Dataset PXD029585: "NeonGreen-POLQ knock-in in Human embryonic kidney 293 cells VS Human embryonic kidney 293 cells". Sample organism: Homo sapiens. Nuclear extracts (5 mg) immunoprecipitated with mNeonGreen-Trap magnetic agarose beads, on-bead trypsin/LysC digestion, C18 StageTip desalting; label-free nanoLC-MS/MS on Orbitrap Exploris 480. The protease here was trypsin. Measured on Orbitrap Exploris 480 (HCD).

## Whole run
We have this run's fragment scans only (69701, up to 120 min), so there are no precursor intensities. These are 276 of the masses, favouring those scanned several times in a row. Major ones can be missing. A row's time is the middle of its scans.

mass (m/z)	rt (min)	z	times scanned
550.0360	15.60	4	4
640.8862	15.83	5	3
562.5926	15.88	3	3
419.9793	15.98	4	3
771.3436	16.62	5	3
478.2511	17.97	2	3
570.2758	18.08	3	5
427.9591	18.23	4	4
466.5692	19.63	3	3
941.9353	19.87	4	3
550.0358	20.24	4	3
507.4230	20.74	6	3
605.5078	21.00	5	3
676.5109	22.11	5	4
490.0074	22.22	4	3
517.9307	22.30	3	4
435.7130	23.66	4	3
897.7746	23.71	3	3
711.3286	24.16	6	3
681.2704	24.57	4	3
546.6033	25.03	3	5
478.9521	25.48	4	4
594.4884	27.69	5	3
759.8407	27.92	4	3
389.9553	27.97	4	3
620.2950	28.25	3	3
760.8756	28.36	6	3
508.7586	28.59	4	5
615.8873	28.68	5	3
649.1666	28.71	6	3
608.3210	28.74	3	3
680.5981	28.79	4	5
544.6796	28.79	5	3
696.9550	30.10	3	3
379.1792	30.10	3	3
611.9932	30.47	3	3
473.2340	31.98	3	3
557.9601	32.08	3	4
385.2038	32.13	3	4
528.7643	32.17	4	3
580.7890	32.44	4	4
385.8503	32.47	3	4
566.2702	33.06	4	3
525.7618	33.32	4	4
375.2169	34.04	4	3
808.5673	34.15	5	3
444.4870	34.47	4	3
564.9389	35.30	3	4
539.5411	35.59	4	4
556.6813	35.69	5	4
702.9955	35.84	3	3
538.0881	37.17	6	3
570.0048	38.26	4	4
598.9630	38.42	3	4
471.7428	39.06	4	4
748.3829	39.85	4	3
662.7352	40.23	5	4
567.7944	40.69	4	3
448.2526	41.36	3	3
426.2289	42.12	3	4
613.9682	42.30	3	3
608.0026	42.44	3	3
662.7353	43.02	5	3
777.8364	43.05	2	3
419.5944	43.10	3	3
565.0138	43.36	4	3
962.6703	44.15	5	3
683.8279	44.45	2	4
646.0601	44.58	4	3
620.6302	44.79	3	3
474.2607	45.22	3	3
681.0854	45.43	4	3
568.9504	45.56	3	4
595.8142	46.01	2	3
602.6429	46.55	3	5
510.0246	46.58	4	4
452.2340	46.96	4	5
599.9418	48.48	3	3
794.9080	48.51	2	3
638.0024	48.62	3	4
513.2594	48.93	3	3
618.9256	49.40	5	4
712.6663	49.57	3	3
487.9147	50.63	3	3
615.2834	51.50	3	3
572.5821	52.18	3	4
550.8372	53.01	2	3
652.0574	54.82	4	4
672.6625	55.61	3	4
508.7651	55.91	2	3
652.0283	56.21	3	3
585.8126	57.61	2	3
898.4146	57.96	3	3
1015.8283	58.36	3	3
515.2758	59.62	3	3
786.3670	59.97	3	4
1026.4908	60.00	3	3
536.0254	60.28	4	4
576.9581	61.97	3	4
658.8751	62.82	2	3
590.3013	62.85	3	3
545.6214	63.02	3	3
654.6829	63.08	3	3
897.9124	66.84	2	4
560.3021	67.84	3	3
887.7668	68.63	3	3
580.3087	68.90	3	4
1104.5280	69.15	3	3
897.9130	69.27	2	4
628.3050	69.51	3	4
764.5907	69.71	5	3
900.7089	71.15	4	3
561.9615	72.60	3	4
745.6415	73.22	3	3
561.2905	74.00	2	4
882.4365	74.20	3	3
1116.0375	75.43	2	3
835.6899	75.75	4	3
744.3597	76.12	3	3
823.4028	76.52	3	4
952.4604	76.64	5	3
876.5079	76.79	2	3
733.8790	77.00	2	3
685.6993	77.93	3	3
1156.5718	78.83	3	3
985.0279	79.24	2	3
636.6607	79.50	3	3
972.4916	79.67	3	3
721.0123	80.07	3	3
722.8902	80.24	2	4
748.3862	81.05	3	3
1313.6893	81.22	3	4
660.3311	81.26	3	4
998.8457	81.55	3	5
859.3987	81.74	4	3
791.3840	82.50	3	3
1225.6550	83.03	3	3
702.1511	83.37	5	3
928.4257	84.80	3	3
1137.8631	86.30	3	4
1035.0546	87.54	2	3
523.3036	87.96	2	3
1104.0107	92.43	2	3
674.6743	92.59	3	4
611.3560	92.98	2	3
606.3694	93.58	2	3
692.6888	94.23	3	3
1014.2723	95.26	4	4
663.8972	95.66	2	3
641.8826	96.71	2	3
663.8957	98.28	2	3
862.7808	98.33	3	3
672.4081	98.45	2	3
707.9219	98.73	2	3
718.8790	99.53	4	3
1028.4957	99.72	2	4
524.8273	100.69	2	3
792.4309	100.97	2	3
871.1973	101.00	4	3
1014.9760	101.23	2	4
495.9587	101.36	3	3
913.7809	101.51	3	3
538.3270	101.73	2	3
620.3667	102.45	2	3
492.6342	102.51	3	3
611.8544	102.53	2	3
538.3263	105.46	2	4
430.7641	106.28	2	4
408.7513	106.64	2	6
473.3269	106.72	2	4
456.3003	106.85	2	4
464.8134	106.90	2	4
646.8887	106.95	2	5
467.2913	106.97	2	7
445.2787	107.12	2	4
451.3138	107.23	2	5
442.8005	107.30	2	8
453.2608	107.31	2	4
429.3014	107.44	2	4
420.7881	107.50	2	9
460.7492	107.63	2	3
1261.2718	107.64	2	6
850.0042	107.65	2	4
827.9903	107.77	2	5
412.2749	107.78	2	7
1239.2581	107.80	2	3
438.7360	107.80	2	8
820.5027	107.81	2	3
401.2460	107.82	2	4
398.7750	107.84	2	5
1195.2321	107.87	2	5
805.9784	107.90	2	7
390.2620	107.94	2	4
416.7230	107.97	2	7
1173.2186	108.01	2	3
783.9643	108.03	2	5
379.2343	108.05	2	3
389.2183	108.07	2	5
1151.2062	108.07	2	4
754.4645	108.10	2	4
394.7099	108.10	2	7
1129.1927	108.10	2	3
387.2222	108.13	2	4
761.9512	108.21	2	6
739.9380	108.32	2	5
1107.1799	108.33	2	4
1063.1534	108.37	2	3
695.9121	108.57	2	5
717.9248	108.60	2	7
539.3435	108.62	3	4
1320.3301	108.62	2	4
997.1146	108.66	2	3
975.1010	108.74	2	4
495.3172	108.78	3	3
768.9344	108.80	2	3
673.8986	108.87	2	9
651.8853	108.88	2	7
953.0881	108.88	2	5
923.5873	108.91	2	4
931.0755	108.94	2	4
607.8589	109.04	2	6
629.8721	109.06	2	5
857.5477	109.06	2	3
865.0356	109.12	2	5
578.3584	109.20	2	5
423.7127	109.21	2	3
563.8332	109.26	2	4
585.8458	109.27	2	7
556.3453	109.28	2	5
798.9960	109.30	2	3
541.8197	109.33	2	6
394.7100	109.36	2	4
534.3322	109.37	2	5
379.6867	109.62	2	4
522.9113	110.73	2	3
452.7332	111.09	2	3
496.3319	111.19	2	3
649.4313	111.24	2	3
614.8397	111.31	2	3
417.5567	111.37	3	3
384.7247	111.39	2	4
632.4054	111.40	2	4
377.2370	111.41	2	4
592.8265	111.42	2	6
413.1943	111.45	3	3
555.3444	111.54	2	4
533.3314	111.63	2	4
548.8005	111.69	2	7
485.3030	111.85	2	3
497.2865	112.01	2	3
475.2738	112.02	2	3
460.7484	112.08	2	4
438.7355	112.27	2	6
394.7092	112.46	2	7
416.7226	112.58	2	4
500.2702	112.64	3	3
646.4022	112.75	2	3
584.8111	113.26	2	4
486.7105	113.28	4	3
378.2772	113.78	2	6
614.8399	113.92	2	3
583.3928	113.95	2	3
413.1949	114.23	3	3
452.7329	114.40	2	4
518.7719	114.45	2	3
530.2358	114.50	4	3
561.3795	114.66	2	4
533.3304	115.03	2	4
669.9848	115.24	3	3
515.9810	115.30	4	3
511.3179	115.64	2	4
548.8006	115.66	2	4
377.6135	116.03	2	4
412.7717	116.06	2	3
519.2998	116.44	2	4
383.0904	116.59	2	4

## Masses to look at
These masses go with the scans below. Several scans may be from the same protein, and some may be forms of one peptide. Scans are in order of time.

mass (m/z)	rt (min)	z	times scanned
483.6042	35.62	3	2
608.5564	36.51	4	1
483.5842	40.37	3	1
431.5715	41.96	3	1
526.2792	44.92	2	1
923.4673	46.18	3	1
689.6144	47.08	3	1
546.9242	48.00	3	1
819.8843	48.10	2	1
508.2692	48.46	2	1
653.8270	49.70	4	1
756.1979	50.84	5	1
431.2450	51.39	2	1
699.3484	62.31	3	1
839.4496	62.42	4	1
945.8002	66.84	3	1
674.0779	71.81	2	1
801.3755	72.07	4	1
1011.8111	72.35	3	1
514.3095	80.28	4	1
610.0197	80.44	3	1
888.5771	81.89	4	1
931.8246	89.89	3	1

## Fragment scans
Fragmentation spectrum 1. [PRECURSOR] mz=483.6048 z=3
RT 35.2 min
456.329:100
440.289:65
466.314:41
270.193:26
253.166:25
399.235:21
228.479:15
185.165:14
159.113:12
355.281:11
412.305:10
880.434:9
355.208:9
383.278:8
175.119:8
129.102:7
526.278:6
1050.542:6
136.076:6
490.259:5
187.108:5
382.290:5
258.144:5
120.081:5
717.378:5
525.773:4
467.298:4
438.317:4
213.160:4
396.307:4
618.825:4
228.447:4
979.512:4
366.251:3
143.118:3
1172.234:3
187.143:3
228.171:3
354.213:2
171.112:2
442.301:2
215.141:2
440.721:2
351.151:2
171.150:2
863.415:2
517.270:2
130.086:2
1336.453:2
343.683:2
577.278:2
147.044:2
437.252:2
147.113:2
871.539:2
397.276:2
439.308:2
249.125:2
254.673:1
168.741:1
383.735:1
Labelled peaks: [(136.076, "imm(Y)"), (175.119, "y1"), (185.165, "a2"), (213.160, "b2"), (440.721, "y6^2"), (490.259, "y7^2"), (517.270, "y8-NH3^2"), (525.773, "y8^2"), (618.825, "y10^2"), (717.378, "y5"), (863.415, "y6-NH3"), (880.434, "y6"), (979.512, "y7"), (1050.542, "y8")]
Putative peptide: VLSVAVYNHYKR
P(correct): 0.90
Competing matches: nothing close

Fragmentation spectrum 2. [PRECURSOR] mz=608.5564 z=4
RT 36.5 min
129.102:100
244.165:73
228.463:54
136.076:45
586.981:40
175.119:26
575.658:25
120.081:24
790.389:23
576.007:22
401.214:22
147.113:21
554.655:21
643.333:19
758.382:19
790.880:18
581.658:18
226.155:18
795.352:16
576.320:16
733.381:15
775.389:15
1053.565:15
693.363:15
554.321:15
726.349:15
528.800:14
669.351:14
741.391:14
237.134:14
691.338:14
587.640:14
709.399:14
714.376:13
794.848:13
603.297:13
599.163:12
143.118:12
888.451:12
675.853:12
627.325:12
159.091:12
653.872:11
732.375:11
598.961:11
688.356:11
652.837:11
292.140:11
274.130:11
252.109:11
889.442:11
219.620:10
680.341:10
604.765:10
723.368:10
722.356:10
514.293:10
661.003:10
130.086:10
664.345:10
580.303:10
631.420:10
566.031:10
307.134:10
Labelled peaks: [(143.118, "a2"), (175.119, "y1"), (401.214, "y3"), (514.293, "y4"), (566.031, "y21^4"), (643.333, "y5"), (652.837, "y11^2"), (688.356, "y12^2"), (714.376, "y6"), (775.389, "y14^2"), (889.442, "y16-H2O^2"), (1053.565, "y9")]
Putative peptide: GLPPSSPM[Oxidation]VSSAHNPNKAEIPER
P(correct): 0.90
Competing matches: nothing close

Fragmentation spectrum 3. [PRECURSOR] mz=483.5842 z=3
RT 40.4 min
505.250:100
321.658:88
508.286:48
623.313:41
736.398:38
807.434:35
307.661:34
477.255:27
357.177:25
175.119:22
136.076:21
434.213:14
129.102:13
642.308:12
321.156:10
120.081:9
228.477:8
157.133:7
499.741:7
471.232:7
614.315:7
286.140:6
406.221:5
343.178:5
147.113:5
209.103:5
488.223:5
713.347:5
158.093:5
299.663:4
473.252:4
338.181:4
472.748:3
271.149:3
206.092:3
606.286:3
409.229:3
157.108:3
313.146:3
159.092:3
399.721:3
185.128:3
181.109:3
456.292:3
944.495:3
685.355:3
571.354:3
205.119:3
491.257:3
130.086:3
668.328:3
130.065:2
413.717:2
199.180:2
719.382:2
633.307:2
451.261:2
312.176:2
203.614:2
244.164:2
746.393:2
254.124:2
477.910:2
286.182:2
Labelled peaks: [(136.076, "imm(Y)"), (157.108, "y1-H2O"), (157.133, "internal AL-CO"), (158.093, "y1-NH3"), (175.119, "y1"), (181.109, "internal AH-CO"), (185.128, "internal AL"), (209.103, "internal AH"), (254.124, "b2-NH3"), (271.149, "b2"), (286.140, "internal LDG"), (313.146, "b5-NH3^2"), (321.156, "y2-NH3"), (321.658, "b5^2"), (338.181, "y2"), (357.177, "b6^2"), (406.221, "a3"), (413.717, "b7^2"), (434.213, "b3"), (451.261, "y3"), (471.232, "b8^2"), (472.748, "y8^2"), (473.252, "y8^2 13C"), (477.255, "a4"), (477.910, "p-NH3^3"), (488.223, "b4-NH3"), (491.257, "y4-NH3"), (499.741, "b9^2"), (505.250, "b4"), (508.286, "y4"), (606.286, "y5-NH3"), (614.315, "a5"), (623.313, "y5"), (642.308, "b5"), (685.355, "a6"), (713.347, "b6"), (736.398, "y6"), (807.434, "y7"), (944.495, "y8")]
Putative peptide: RNYAHALDGLYR
P(correct): 0.99
Competing matches: nothing close

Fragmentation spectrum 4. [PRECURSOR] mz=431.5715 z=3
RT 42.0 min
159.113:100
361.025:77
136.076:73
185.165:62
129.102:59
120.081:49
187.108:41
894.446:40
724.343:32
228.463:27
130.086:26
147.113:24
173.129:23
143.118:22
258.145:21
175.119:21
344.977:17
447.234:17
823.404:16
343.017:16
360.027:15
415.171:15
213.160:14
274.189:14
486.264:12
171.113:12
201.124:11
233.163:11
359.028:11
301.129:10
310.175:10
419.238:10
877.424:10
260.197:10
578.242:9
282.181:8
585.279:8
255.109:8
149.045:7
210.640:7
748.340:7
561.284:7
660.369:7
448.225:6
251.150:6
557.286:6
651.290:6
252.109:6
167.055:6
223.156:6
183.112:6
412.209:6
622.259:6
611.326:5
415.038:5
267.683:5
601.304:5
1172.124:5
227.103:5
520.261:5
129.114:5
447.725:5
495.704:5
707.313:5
Compared with scan 1, this peptide measures about 156.10 Da lighter. Shared peaks include that scan's b2. Moved by the same mass, divided by the ion's charge: that scan's y5 to 561.284 (y4 here), y6 to 724.343 (y5 here), y7 to 823.404 (y6 here), y7^2 to 412.209 (y6^2 here), y8 to 894.446 (y7 here).
Labelled peaks: [(129.102, "y1-H2O"), (130.086, "y1-NH3"), (136.076, "imm(Y)"), (147.113, "y1"), (185.165, "a2"), (213.160, "b2"), (258.145, "internal SVA"), (282.181, "b3-H2O"), (310.175, "y2"), (412.209, "y6^2"), (415.171, "internal YNH"), (447.234, "y3"), (447.725, "y7^2"), (561.284, "y4"), (707.313, "y5-NH3"), (724.343, "y5"), (823.404, "y6"), (877.424, "y7-NH3"), (894.446, "y7")]
Putative peptide: VLSVAVYNHYK
P(correct): 0.99
Competing matches: nothing close

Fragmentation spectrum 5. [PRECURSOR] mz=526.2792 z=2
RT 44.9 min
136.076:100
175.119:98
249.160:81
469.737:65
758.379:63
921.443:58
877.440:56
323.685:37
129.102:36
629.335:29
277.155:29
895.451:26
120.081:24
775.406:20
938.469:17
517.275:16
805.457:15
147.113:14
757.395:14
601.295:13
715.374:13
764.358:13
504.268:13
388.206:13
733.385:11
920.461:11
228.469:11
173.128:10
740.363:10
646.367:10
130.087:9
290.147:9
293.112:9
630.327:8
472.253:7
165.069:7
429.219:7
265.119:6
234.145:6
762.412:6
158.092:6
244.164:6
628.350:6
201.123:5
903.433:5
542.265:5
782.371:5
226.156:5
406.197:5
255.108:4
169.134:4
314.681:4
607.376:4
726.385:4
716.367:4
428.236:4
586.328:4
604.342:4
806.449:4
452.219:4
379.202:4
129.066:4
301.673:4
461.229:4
Labelled peaks: [(136.076, "imm(Y)"), (158.092, "y1-NH3"), (173.128, "internal TV-CO"), (175.119, "y1"), (201.123, "internal TV"), (249.160, "a2"), (265.119, "internal YE-CO"), (277.155, "b2"), (290.147, "y2"), (293.112, "internal YE"), (314.681, "y5-H2O^2"), (323.685, "y5^2"), (379.202, "y6-H2O^2"), (388.206, "y6^2"), (406.197, "b3"), (428.236, "y3-H2O"), (429.219, "y3-NH3"), (461.229, "y7-NH3^2"), (469.737, "y7^2"), (472.253, "internal TVRD"), (517.275, "p-H2O^2"), (628.350, "y5-H2O"), (629.335, "y5-NH3"), (646.367, "y5"), (757.395, "y6-H2O"), (758.379, "y6-NH3"), (762.412, "b6"), (775.406, "y6"), (877.440, "b7"), (920.461, "y7-H2O"), (921.443, "y7-NH3"), (938.469, "y7")]
Putative peptide: IYETVRDR
P(correct): 0.98
Competing matches: nothing close

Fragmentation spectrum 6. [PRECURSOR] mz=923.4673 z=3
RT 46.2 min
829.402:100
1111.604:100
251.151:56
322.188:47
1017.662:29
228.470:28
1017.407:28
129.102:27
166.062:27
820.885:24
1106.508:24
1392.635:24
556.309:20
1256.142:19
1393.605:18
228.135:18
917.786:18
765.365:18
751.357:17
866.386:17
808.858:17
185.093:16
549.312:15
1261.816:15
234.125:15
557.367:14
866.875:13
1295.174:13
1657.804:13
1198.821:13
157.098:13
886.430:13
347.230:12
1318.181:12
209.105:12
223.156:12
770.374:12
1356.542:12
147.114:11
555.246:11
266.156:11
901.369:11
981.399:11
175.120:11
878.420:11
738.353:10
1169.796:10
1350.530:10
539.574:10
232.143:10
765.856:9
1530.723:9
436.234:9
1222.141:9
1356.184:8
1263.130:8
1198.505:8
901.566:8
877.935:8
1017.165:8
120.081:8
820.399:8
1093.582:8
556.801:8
Labelled peaks: [(120.081, "imm(F)"), (129.102, "y1-H2O"), (147.114, "y1"), (347.230, "y3"), (555.246, "b5-H2O"), (556.309, "y11^2"), (557.367, "y5"), (765.365, "b14^2"), (820.399, "b15-H2O^2"), (820.885, "b15-NH3^2"), (829.402, "b15^2"), (877.935, "b16^2"), (886.430, "b8"), (917.786, "p-NH3^3"), (1093.582, "y11-H2O"), (1106.508, "b21^2"), (1111.604, "y11"), (1263.130, "y24^2"), (1392.635, "b13"), (1657.804, "b15")]
Putative peptide: RSEAEEAITSFNGHKPPGSSEPITVK
P(correct): 0.90
Competing matches: nothing close

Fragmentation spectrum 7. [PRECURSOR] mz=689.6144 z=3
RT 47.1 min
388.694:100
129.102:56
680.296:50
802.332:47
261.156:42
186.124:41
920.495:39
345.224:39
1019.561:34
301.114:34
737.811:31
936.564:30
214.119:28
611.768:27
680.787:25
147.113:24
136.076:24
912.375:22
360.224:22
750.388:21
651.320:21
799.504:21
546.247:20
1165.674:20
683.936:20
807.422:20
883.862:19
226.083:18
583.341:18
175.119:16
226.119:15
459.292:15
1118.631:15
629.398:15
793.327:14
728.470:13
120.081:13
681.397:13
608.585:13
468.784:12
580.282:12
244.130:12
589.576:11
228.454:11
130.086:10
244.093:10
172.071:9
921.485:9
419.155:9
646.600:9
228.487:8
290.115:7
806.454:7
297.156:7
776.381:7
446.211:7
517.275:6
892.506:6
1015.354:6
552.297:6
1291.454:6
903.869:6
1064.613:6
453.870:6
Labelled peaks: [(136.076, "imm(Y)"), (172.071, "internal NG"), (175.119, "y1"), (226.083, "b2-H2O"), (244.093, "b2"), (301.114, "b3"), (345.224, "y3"), (388.694, "y7^2"), (446.211, "y8^2"), (517.275, "y5"), (546.247, "y10^2"), (589.576, "y15^3"), (608.585, "y16^3"), (611.768, "y11^2"), (646.600, "y17^3"), (680.296, "y12^2"), (683.936, "p-NH3^3"), (737.811, "y13^2"), (776.381, "y7"), (793.327, "y14-H2O^2"), (802.332, "y14^2"), (883.862, "y15^2"), (903.869, "y16-NH3^2"), (912.375, "y16^2"), (1291.454, "b11")]
Putative peptide: [Acetyl]-SNGYEDHMAEDCRGDIGR
P(correct): 0.99
Competing matches: nothing close

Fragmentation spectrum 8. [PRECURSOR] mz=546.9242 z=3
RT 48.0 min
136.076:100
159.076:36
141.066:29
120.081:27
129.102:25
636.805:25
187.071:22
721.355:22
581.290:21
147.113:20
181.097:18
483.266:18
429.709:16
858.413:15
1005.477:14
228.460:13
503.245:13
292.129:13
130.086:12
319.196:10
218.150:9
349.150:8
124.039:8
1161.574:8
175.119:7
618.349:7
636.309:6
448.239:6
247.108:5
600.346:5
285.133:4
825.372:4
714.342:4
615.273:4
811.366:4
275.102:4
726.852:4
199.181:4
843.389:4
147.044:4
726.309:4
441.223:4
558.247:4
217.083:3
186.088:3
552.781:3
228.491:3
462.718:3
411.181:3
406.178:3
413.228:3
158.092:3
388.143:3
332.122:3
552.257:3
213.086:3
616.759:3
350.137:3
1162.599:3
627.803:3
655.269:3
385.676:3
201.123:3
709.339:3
Labelled peaks: [(120.081, "imm(F)"), (129.102, "y1-H2O"), (130.086, "y1-NH3"), (136.076, "imm(Y)"), (147.113, "y1"), (158.092, "internal QG-CO"), (159.076, "a2"), (186.088, "internal QG"), (187.071, "b2"), (201.123, "y2-NH3"), (218.150, "y2"), (285.133, "internal FH"), (292.129, "internal YQ"), (319.196, "y3"), (332.122, "b3-H2O"), (349.150, "internal YQG"), (350.137, "b3"), (388.143, "internal FHC"), (411.181, "internal HCAV"), (429.709, "y8^2"), (441.223, "internal GVFH"), (448.239, "y4"), (503.245, "y9^2"), (552.781, "y10^2"), (581.290, "y11^2"), (618.349, "y6"), (636.309, "y12-H2O^2"), (636.805, "y12-NH3^2"), (721.355, "y7"), (726.852, "y13^2"), (858.413, "y8"), (1005.477, "y9"), (1161.574, "y11")]
Putative peptide: GEYQGVFHCAVETAK
P(correct): 0.99
Competing matches: nothing close

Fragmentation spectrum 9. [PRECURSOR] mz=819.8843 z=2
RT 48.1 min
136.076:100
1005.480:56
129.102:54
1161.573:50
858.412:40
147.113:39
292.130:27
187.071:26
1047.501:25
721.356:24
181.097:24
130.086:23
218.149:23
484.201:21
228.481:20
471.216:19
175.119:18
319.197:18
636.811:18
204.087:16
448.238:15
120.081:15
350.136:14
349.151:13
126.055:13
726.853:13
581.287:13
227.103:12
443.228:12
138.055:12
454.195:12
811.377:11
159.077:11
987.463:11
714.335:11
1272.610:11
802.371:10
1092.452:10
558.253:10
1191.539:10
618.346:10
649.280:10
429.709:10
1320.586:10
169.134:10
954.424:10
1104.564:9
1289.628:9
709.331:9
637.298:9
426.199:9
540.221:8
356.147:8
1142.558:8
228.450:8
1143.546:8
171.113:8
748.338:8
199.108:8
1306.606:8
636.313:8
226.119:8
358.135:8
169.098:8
Same neutral mass as scan 8, in a different charge state and at about the same time. Shared peaks include that scan's y6, y7, y8, y8^2, y9, y11, y11^2 and y13^2.
Labelled peaks: [(120.081, "imm(F)"), (129.102, "y1-H2O"), (130.086, "y1-NH3"), (136.076, "imm(Y)"), (147.113, "y1"), (159.077, "a2"), (171.113, "internal AV"), (187.071, "b2"), (218.149, "y2"), (292.130, "internal YQ"), (319.197, "y3"), (349.151, "internal YQG"), (350.136, "b3"), (429.709, "y8^2"), (448.238, "y4"), (581.287, "y11^2"), (618.346, "y6"), (636.313, "y12-H2O^2"), (636.811, "y12-NH3^2"), (721.356, "y7"), (726.853, "y13^2"), (811.377, "p-NH3^2"), (858.412, "y8"), (987.463, "y9-H2O"), (1005.480, "y9"), (1092.452, "b10"), (1104.564, "y10"), (1143.546, "y11-H2O"), (1161.573, "y11"), (1191.539, "b11"), (1272.610, "y12-NH3"), (1289.628, "y12")]
Putative peptide: GEYQGVFHCAVETAK
P(correct): 0.99
Competing matches: nothing close

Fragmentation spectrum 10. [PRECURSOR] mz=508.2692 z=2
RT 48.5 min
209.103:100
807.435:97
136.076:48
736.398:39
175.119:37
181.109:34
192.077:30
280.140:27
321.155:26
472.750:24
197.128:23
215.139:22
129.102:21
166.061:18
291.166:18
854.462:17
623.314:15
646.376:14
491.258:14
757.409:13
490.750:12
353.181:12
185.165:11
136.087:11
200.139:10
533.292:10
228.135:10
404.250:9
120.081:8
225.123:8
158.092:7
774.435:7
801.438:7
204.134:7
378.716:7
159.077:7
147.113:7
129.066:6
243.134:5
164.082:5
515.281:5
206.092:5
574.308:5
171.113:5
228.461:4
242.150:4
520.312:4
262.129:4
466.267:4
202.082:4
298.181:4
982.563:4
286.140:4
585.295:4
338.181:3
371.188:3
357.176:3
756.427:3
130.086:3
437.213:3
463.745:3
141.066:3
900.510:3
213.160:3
Compared with scan 3, the neutral mass is about 433.21 Da lighter. Shared peaks include that scan's y1, y2, y5, y6, y7 and y8^2. Moved by the same mass: scan 3's b5 to 209.103 (b2 here), b6 to 280.140 (b3 here).
Labelled peaks: [(136.076, "imm(Y)"), (158.092, "y1-NH3"), (171.113, "internal GL"), (175.119, "y1"), (181.109, "a2"), (209.103, "b2"), (262.129, "b3-H2O"), (280.140, "b3"), (286.140, "internal LDG"), (321.155, "y2-NH3"), (338.181, "y2"), (357.176, "internal ALDG"), (437.213, "internal HALD"), (463.745, "y8-H2O^2"), (472.750, "y8^2"), (491.258, "y4-NH3"), (623.314, "y5"), (736.398, "y6"), (807.435, "y7")]
Putative peptide: AHALDGLYR
P(correct): 0.99
Competing matches: nothing close

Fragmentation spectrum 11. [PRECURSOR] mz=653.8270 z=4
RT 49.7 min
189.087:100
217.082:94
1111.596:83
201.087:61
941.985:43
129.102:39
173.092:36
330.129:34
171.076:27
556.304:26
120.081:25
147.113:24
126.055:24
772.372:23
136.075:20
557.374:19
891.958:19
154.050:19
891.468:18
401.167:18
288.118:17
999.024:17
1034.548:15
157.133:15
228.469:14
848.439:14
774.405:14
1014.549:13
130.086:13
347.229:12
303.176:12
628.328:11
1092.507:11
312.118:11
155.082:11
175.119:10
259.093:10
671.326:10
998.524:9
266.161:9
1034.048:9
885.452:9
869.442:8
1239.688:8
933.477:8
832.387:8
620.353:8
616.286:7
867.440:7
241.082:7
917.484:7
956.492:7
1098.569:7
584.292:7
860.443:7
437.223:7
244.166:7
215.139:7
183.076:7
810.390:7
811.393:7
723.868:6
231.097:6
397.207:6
Against scan 6, this peptide measures about 156.10 Da lighter. The peaks in common include scan 6's y1, y3, y5, y11 and y11^2.
Labelled peaks: [(120.081, "imm(F)"), (129.102, "y1-H2O"), (130.086, "y1-NH3"), (147.113, "y1"), (155.082, "internal PG"), (173.092, "internal EA-CO"), (183.076, "internal EA-H2O"), (189.087, "a2"), (201.087, "internal EA"), (215.139, "internal IT"), (217.082, "b2"), (231.097, "internal EE-CO"), (241.082, "internal EE-H2O"), (259.093, "internal EE"), (266.161, "internal HK"), (288.118, "b3"), (312.118, "internal EAE-H2O"), (330.129, "internal EAE"), (347.229, "y3"), (401.167, "internal AEEA"), (437.223, "internal NGHK"), (556.304, "y11^2"), (557.374, "y5"), (620.353, "y12^2"), (628.328, "y18^3"), (774.405, "y15^2"), (891.468, "y17^2"), (917.484, "y9"), (933.477, "y18-NH3^2"), (941.985, "y18^2"), (998.524, "y19^2"), (999.024, "y19^2 13C"), (1014.549, "y10"), (1034.048, "y20^2"), (1034.548, "y20^2 13C"), (1098.569, "y21^2"), (1111.596, "y11"), (1239.688, "y12")]
Putative peptide: SEAEEAITSFNGHKPPGSSEPITVK
P(correct): 0.99
Competing matches: nothing close

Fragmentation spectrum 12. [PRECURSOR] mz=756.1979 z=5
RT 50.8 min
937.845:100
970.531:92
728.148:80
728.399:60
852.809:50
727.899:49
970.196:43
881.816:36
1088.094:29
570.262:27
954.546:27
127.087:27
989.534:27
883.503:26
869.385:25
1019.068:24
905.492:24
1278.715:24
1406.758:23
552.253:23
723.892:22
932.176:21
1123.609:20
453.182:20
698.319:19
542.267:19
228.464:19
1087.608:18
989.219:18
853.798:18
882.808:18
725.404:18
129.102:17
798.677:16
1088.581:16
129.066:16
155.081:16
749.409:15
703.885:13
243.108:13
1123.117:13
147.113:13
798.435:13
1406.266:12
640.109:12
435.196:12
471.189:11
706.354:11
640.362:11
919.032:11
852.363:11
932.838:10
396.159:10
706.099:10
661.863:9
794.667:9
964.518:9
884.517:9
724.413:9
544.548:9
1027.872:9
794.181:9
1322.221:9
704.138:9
Labelled peaks: [(127.087, "internal GP-CO"), (129.066, "b2"), (129.102, "y1-H2O"), (147.113, "y1"), (155.081, "internal GP"), (243.108, "b4"), (396.159, "b7-H2O"), (453.182, "b8-H2O"), (471.189, "b8"), (542.267, "a9"), (552.253, "b9-H2O"), (570.262, "b9"), (698.319, "b10"), (725.404, "y20^3"), (852.363, "b12-NH3"), (852.809, "y24^3"), (869.385, "b12"), (881.816, "y25^3"), (883.503, "y16^2"), (905.492, "y26^3"), (919.032, "y17^2"), (937.845, "y27^3"), (954.546, "y18^2"), (970.196, "y28^3"), (970.531, "y28^3 13C"), (989.219, "y29^3"), (1019.068, "y19^2"), (1087.608, "y20^2"), (1123.117, "y21^2"), (1123.609, "y21^2 13C"), (1278.715, "y24^2"), (1322.221, "y25^2"), (1406.266, "y27^2"), (1406.758, "y27^2 13C")]
Putative peptide: AGGGGGGGVQNGPPASPTLAHEAAPLPAGRPRPTTNLFTK
P(correct): 0.90
Competing matches: nothing close

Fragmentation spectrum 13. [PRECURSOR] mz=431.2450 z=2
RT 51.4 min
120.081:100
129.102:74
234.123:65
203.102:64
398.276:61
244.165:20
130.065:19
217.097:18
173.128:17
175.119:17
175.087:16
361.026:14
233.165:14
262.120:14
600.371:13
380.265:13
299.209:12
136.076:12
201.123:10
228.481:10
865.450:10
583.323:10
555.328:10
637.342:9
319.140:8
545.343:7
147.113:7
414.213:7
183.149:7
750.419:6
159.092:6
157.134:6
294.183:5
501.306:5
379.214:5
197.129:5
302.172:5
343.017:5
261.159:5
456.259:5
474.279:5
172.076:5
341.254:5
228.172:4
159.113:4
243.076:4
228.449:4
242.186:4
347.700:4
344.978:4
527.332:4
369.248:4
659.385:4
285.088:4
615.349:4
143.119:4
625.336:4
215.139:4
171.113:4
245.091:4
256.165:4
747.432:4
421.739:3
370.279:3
Labelled peaks: [(120.081, "imm(F)"), (203.102, "y2"), (234.123, "a2"), (245.091, "b2-NH3"), (262.120, "b2"), (299.209, "internal GIK"), (302.172, "y3"), (319.140, "b3"), (341.254, "internal IKV"), (398.276, "internal GIKV"), (414.213, "b4-H2O"), (600.371, "y6"), (659.385, "b6"), (747.432, "y7")]
Putative peptide: NFGIKVPS
P(correct): 0.98
Competing matches: nothing close

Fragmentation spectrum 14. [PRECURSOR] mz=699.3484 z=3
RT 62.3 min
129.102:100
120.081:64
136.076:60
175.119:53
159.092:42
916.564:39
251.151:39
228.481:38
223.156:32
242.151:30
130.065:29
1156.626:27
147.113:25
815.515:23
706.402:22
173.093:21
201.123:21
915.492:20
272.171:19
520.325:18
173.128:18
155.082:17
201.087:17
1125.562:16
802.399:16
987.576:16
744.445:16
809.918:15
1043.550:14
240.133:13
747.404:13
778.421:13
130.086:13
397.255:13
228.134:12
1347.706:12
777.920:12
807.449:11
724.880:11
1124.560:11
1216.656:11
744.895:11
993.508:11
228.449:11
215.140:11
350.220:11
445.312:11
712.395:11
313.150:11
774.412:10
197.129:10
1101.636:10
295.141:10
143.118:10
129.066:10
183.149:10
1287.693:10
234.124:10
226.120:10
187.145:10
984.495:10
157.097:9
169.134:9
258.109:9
Labelled peaks: [(120.081, "imm(F)"), (129.102, "y1-H2O"), (130.086, "y1-NH3"), (147.113, "y1"), (159.092, "imm(W)"), (173.093, "a2"), (201.087, "b2"), (223.156, "y4^2"), (445.312, "y4"), (724.880, "y14^2"), (987.576, "y9"), (1347.706, "y13")]
Putative peptide: AENFWTGDTSSDQLVLGKK
P(correct): 0.90
Competing matches: nothing close

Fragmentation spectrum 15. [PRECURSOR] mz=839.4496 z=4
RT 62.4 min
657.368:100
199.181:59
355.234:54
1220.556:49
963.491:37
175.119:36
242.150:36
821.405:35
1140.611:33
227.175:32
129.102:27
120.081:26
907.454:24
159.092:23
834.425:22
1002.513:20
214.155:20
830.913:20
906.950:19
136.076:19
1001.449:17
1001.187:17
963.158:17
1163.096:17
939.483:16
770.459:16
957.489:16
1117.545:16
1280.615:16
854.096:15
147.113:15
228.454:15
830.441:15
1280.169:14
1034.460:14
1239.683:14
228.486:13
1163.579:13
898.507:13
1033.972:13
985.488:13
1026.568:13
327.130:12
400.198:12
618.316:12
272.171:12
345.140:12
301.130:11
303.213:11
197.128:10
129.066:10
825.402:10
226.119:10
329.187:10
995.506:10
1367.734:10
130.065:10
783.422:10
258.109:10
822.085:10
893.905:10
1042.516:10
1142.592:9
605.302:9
Labelled peaks: [(129.066, "internal AG"), (175.119, "y1"), (199.181, "a2"), (214.155, "internal LQ-CO"), (226.119, "internal PQ"), (227.175, "b2"), (242.150, "internal LQ"), (258.109, "internal QE"), (303.213, "y2"), (329.187, "y5^2"), (355.234, "b3"), (657.368, "y5"), (770.459, "y6"), (821.405, "y22^3"), (898.507, "y7"), (939.483, "y26^3"), (963.158, "y27^3"), (963.491, "y27^3 13C"), (985.488, "y17^2"), (1026.568, "y8"), (1140.611, "y9"), (1163.096, "y21^2"), (1239.683, "y10"), (1367.734, "y11")]
Putative peptide: LLQIAGISPHGNALGASMQQQVNQQIPQEKR
P(correct): 0.99
Competing matches: nothing close

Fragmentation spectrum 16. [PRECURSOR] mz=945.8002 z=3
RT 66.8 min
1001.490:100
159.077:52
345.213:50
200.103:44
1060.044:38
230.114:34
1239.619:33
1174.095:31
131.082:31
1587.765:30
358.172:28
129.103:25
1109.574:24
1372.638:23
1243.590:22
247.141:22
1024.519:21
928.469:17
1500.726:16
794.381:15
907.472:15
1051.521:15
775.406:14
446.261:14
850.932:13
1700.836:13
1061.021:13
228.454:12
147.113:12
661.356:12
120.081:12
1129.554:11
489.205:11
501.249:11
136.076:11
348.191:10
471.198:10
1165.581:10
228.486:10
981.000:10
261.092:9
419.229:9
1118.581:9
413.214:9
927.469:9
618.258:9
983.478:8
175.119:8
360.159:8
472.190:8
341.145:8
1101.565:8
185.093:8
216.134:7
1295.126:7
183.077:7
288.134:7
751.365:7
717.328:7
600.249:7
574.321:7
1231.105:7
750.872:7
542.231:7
Labelled peaks: [(120.081, "imm(F)"), (129.103, "y1-H2O"), (131.082, "a2"), (147.113, "y1"), (159.077, "b2"), (200.103, "internal AQ"), (216.134, "internal SK"), (230.114, "b3"), (261.092, "internal ME"), (341.145, "b4-NH3"), (345.213, "y3"), (348.191, "internal SFL"), (358.172, "b4"), (360.159, "internal MEV"), (419.229, "internal ASFL"), (446.261, "y4"), (471.198, "b5-H2O"), (472.190, "b5-NH3"), (489.205, "b5"), (501.249, "y9^2"), (574.321, "y5"), (600.249, "b6-H2O"), (618.258, "b6"), (661.356, "y6"), (717.328, "b7"), (750.872, "y13^2"), (775.406, "y7"), (794.381, "y14^2"), (850.932, "y15^2"), (907.472, "y16^2"), (981.000, "y17^2"), (983.478, "y9-H2O"), (1001.490, "y9"), (1024.519, "y18^2"), (1051.521, "y19-NH3^2"), (1060.044, "y19^2"), (1109.574, "y20^2"), (1129.554, "y10"), (1165.581, "y21-NH3^2"), (1174.095, "y21^2"), (1231.105, "y22-NH3^2"), (1239.619, "y22^2"), (1243.590, "y11"), (1295.126, "y23-NH3^2"), (1372.638, "y12"), (1500.726, "y13"), (1587.765, "y14"), (1700.836, "y15")]
Putative peptide: SAAQMEVASFLLSKENQPENSQTPTK
P(correct): 0.99
Competing matches: nothing close

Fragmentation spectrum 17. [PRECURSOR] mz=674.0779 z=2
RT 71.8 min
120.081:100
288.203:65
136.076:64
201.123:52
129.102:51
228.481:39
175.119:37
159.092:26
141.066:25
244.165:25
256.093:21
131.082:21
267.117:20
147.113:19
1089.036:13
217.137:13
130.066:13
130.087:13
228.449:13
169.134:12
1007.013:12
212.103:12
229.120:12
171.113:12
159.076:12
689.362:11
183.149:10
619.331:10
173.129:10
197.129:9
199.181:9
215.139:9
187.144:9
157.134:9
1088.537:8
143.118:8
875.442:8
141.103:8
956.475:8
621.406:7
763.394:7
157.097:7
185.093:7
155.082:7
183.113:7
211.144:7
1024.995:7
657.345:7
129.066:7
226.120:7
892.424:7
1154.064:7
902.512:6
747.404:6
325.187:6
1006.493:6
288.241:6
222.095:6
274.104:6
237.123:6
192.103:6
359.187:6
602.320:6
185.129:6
Labelled peaks: no assignments
Putative peptide: no peptide assigned

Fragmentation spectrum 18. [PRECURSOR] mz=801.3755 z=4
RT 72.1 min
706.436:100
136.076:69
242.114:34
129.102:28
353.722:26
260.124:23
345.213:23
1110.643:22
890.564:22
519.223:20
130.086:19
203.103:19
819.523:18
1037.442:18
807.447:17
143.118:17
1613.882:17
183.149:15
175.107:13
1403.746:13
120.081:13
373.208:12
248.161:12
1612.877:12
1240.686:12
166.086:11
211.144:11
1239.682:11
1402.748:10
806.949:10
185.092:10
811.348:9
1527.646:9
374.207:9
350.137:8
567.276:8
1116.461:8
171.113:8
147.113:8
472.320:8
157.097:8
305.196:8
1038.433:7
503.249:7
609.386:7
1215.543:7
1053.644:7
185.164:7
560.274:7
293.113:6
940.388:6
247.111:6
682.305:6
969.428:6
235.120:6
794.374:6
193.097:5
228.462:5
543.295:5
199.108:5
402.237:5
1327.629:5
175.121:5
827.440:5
Labelled peaks: [(120.081, "imm(F)"), (129.102, "y1-H2O"), (130.086, "y1-NH3"), (136.076, "imm(Y)"), (147.113, "y1"), (248.161, "y2"), (350.137, "internal GYE"), (519.223, "y9^2"), (543.295, "b4"), (560.274, "b9^2"), (567.276, "y5"), (682.305, "y6"), (811.348, "y7"), (827.440, "b7"), (940.388, "y8"), (1037.442, "y9"), (1527.646, "y13")]
Putative peptide: DKWINIGYEGEELKPYTEPEEDFGDTK
P(correct): 0.90
Competing matches: nothing close
Looks chimeric with: TTGIVM[Oxidation]DSGDGVTHTVPIYEGYALPHAILR (4+), giving b2 203.103, b3 260.124, b4 373.208, y4 472.320, y5 609.386, y6 706.436, y7 819.523, y10 1110.643, y11 1239.682, y12 1402.748, y14 1612.877

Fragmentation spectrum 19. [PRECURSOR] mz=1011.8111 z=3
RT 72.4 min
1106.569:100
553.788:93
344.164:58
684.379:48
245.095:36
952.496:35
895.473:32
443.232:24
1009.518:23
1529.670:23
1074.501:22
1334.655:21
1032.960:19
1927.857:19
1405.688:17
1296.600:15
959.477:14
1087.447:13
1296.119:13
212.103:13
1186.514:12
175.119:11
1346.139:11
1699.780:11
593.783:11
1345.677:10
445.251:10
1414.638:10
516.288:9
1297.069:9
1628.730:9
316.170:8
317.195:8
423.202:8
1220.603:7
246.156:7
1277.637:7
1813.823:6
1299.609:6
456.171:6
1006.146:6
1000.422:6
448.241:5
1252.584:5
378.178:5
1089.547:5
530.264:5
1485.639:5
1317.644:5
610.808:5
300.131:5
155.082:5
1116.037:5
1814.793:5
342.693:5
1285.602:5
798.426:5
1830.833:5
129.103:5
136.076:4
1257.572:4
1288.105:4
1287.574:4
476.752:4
Labelled peaks: [(155.082, "internal PG"), (175.119, "y1"), (212.103, "internal NP"), (245.095, "b2"), (246.156, "y2"), (300.131, "internal AGGN"), (316.170, "a3"), (317.195, "y3"), (342.693, "y7^2"), (344.164, "b3"), (443.232, "b4"), (445.251, "y4"), (448.241, "y9^2"), (456.171, "internal DPQD"), (476.752, "y10^2"), (516.288, "y5"), (530.264, "b5"), (553.788, "y12^2"), (610.808, "y13^2"), (684.379, "y7"), (798.426, "y8"), (895.473, "y9"), (952.496, "y10"), (959.477, "b8"), (1006.146, "p-NH3^3"), (1009.518, "y11"), (1032.960, "b20-NH3^2"), (1074.501, "b9"), (1089.547, "y12-NH3"), (1106.569, "y12"), (1116.037, "y23^2"), (1220.603, "y13"), (1252.584, "y25^2"), (1277.637, "y14"), (1299.609, "b11"), (1334.655, "y15"), (1405.688, "y16"), (1414.638, "b12"), (1529.670, "b13"), (1628.730, "b14"), (1699.780, "b15"), (1813.823, "b17"), (1927.857, "b18")]
Putative peptide: [Acetyl]-AMVVSSWRDPQDDVAGGNPGGPNPAAQAAR
P(correct): 0.99
Competing matches: nothing close

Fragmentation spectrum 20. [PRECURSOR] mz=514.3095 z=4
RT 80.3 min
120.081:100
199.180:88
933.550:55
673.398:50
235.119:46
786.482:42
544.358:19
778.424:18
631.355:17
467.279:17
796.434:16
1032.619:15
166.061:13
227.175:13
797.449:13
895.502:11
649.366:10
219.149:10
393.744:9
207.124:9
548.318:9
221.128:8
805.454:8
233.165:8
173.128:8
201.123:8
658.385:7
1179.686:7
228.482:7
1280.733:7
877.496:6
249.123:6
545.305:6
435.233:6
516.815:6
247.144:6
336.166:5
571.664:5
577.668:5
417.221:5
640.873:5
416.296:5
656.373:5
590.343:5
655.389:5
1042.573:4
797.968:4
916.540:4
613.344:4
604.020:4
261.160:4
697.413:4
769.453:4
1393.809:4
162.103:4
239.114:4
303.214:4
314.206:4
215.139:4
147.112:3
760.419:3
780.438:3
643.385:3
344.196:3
Labelled peaks: [(120.081, "imm(F)"), (147.112, "y1"), (173.128, "internal TV-CO"), (199.180, "a2"), (201.123, "internal TV"), (207.124, "internal PH-CO"), (215.139, "internal LT"), (219.149, "internal FV-CO"), (221.128, "internal TF-CO"), (227.175, "b2"), (233.165, "internal FL-CO"), (235.119, "internal PH"), (239.114, "internal HT"), (247.144, "internal FV"), (249.123, "internal TF"), (261.160, "internal FL"), (303.214, "y2"), (314.206, "internal TVL"), (336.166, "internal PHT"), (393.744, "y6^2"), (416.296, "y3"), (435.233, "internal PHTV"), (467.279, "y7^2"), (516.815, "y8^2"), (544.358, "y4"), (548.318, "internal PHTVL"), (577.668, "y14^3"), (590.343, "y9^2"), (640.873, "y10^2"), (643.385, "b6-H2O"), (649.366, "internal PHTVLT"), (655.389, "y5-H2O"), (656.373, "y5-NH3"), (673.398, "y5"), (697.413, "y11^2"), (769.453, "y6-NH3"), (786.482, "y6"), (933.550, "y7"), (1032.619, "y8"), (1179.686, "y9"), (1280.733, "y10"), (1393.809, "y11")]
Putative peptide: LIPHTVLTFVFLEQLRK
P(correct): 0.99
Competing matches: nothing close

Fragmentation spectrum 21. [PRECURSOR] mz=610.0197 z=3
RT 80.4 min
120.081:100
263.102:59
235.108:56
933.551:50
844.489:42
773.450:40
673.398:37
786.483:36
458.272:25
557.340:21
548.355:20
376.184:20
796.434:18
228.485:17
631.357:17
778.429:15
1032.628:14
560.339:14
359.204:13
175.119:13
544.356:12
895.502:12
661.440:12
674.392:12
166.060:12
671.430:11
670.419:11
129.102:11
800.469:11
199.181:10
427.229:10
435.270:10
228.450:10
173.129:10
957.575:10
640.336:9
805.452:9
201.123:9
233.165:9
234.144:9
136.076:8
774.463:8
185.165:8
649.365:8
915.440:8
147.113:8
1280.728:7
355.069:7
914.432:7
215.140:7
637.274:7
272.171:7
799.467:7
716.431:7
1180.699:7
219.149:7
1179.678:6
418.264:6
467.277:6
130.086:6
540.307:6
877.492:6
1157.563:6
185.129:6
Relative to scan 20, the neutral mass is about 226.17 Da lighter. Recurring here: scan 20's y4, y5, y6, y7, y7^2, y8, y9 and y10.
Labelled peaks: [(120.081, "imm(F)"), (129.102, "y1-H2O"), (130.086, "y1-NH3"), (147.113, "y1"), (458.272, "y7-H2O^2"), (467.277, "y7^2"), (544.356, "y4"), (631.357, "b6-H2O"), (649.365, "b6"), (673.398, "y5"), (778.429, "b7-H2O"), (786.483, "y6"), (796.434, "b7"), (877.492, "b8-H2O"), (895.502, "b8"), (933.551, "y7"), (1032.628, "y8"), (1179.678, "y9"), (1280.728, "y10")]
Putative peptide: PHTVLTFVFLEQLRK
P(correct): 0.99
Competing matches: nothing close

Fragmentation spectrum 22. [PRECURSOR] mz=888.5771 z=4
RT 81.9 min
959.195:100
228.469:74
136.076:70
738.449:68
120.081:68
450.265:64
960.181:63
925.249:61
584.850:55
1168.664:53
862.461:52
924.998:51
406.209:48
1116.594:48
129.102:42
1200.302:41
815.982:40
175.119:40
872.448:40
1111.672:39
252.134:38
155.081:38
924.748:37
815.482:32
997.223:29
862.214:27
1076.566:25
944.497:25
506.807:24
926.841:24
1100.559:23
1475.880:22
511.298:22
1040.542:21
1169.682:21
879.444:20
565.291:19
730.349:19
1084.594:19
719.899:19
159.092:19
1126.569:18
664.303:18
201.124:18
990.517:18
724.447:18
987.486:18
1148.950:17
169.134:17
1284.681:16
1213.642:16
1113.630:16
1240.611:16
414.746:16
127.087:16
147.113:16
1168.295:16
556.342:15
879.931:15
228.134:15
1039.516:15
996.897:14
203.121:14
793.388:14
Labelled peaks: no assignments
Putative peptide: not identified

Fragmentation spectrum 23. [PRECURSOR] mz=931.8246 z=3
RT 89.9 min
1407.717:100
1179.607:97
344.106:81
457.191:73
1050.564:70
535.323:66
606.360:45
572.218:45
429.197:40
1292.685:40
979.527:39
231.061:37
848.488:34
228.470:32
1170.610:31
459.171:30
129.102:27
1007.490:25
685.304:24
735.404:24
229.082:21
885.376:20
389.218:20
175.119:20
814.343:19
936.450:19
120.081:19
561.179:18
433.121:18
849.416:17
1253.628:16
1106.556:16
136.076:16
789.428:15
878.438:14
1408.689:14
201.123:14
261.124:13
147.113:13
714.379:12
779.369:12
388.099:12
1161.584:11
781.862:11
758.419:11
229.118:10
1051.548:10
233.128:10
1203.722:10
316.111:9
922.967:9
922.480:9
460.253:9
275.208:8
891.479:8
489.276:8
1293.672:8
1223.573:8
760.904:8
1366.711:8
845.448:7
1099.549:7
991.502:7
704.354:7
Labelled peaks: [(120.081, "imm(F)"), (175.119, "y1"), (460.253, "y4"), (714.379, "b13^2"), (849.416, "y8"), (936.450, "y9"), (1007.490, "y10"), (1106.556, "y11"), (1253.628, "y12"), (1366.711, "y13")]
Putative peptide: LRGETVQVDTTNILFVASGAFNGLDR
P(correct): 0.90
Competing matches: nothing close

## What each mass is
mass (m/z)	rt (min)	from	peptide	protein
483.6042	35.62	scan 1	VLSVAVYNHYKR	CLPX
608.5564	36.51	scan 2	GLPPSSPM[Oxidation]VSSAHNPNKAEIPER	MARK4
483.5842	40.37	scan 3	RNYAHALDGLYR	SLC25A10
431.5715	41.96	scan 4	VLSVAVYNHYK	CLPX
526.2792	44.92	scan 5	IYETVRDR	SLC25A10
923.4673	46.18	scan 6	RSEAEEAITSFNGHKPPGSSEPITVK	ELAVL1
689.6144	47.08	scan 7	[Acetyl]-SNGYEDHMAEDCRGDIGR	ELAVL1
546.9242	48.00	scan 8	GEYQGVFHCAVETAK	SLC25A10
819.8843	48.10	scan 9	GEYQGVFHCAVETAK	SLC25A10
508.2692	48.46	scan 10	AHALDGLYR	SLC25A10
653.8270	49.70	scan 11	SEAEEAITSFNGHKPPGSSEPITVK	ELAVL1
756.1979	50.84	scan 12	AGGGGGGGVQNGPPASPTLAHEAAPLPAGRPRPTTNLFTK	MARK4
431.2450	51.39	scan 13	NFGIKVPS	SLC25A10
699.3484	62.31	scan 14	AENFWTGDTSSDQLVLGKK	ITPRIPL1
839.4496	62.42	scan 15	LLQIAGISPHGNALGASMQQQVNQQIPQEKR	CLPX
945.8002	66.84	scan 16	SAAQMEVASFLLSKENQPENSQTPTK	CDC20
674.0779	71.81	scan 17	unknown	-
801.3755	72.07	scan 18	DKWINIGYEGEELKPYTEPEEDFGDTK	MARK4
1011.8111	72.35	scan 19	[Acetyl]-AMVVSSWRDPQDDVAGGNPGGPNPAAQAAR	NR2F1
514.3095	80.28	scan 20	LIPHTVLTFVFLEQLRK	SLC25A10
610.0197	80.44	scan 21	PHTVLTFVFLEQLRK	SLC25A10
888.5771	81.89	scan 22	unknown	-
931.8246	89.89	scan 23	LRGETVQVDTTNILFVASGAFNGLDR	CLPX

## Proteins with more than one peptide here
- Scans 1, 4, 15 and 23: 4 peptides of ATP-dependent clpX-like chaperone, mitochondrial (CLPX, O76031). These scans cover residues 189-200, 240-270 and 403-428 of its 633 residues.
- Scans 2, 12 and 18: 3 peptides of MAP/microtubule affinity-regulating kinase 4 (MARK4, Q96L34). These scans cover residues 307-333, 468-490 and 579-618 of its 752 residues.
- Scans 3, 5, 8, 9, 10, 13, 20 and 21: 7 peptides of Mitochondrial dicarboxylate carrier (SLC25A10, Q9UBX3). These scans cover residues 81-88, 139-150, 232-246 and 263-287 of its 287 residues.
- Scans 6, 7 and 11: 3 peptides of ELAV-like protein 1 (ELAVL1, Q15717). These scans cover residues 2-19 and 157-182 of its 326 residues.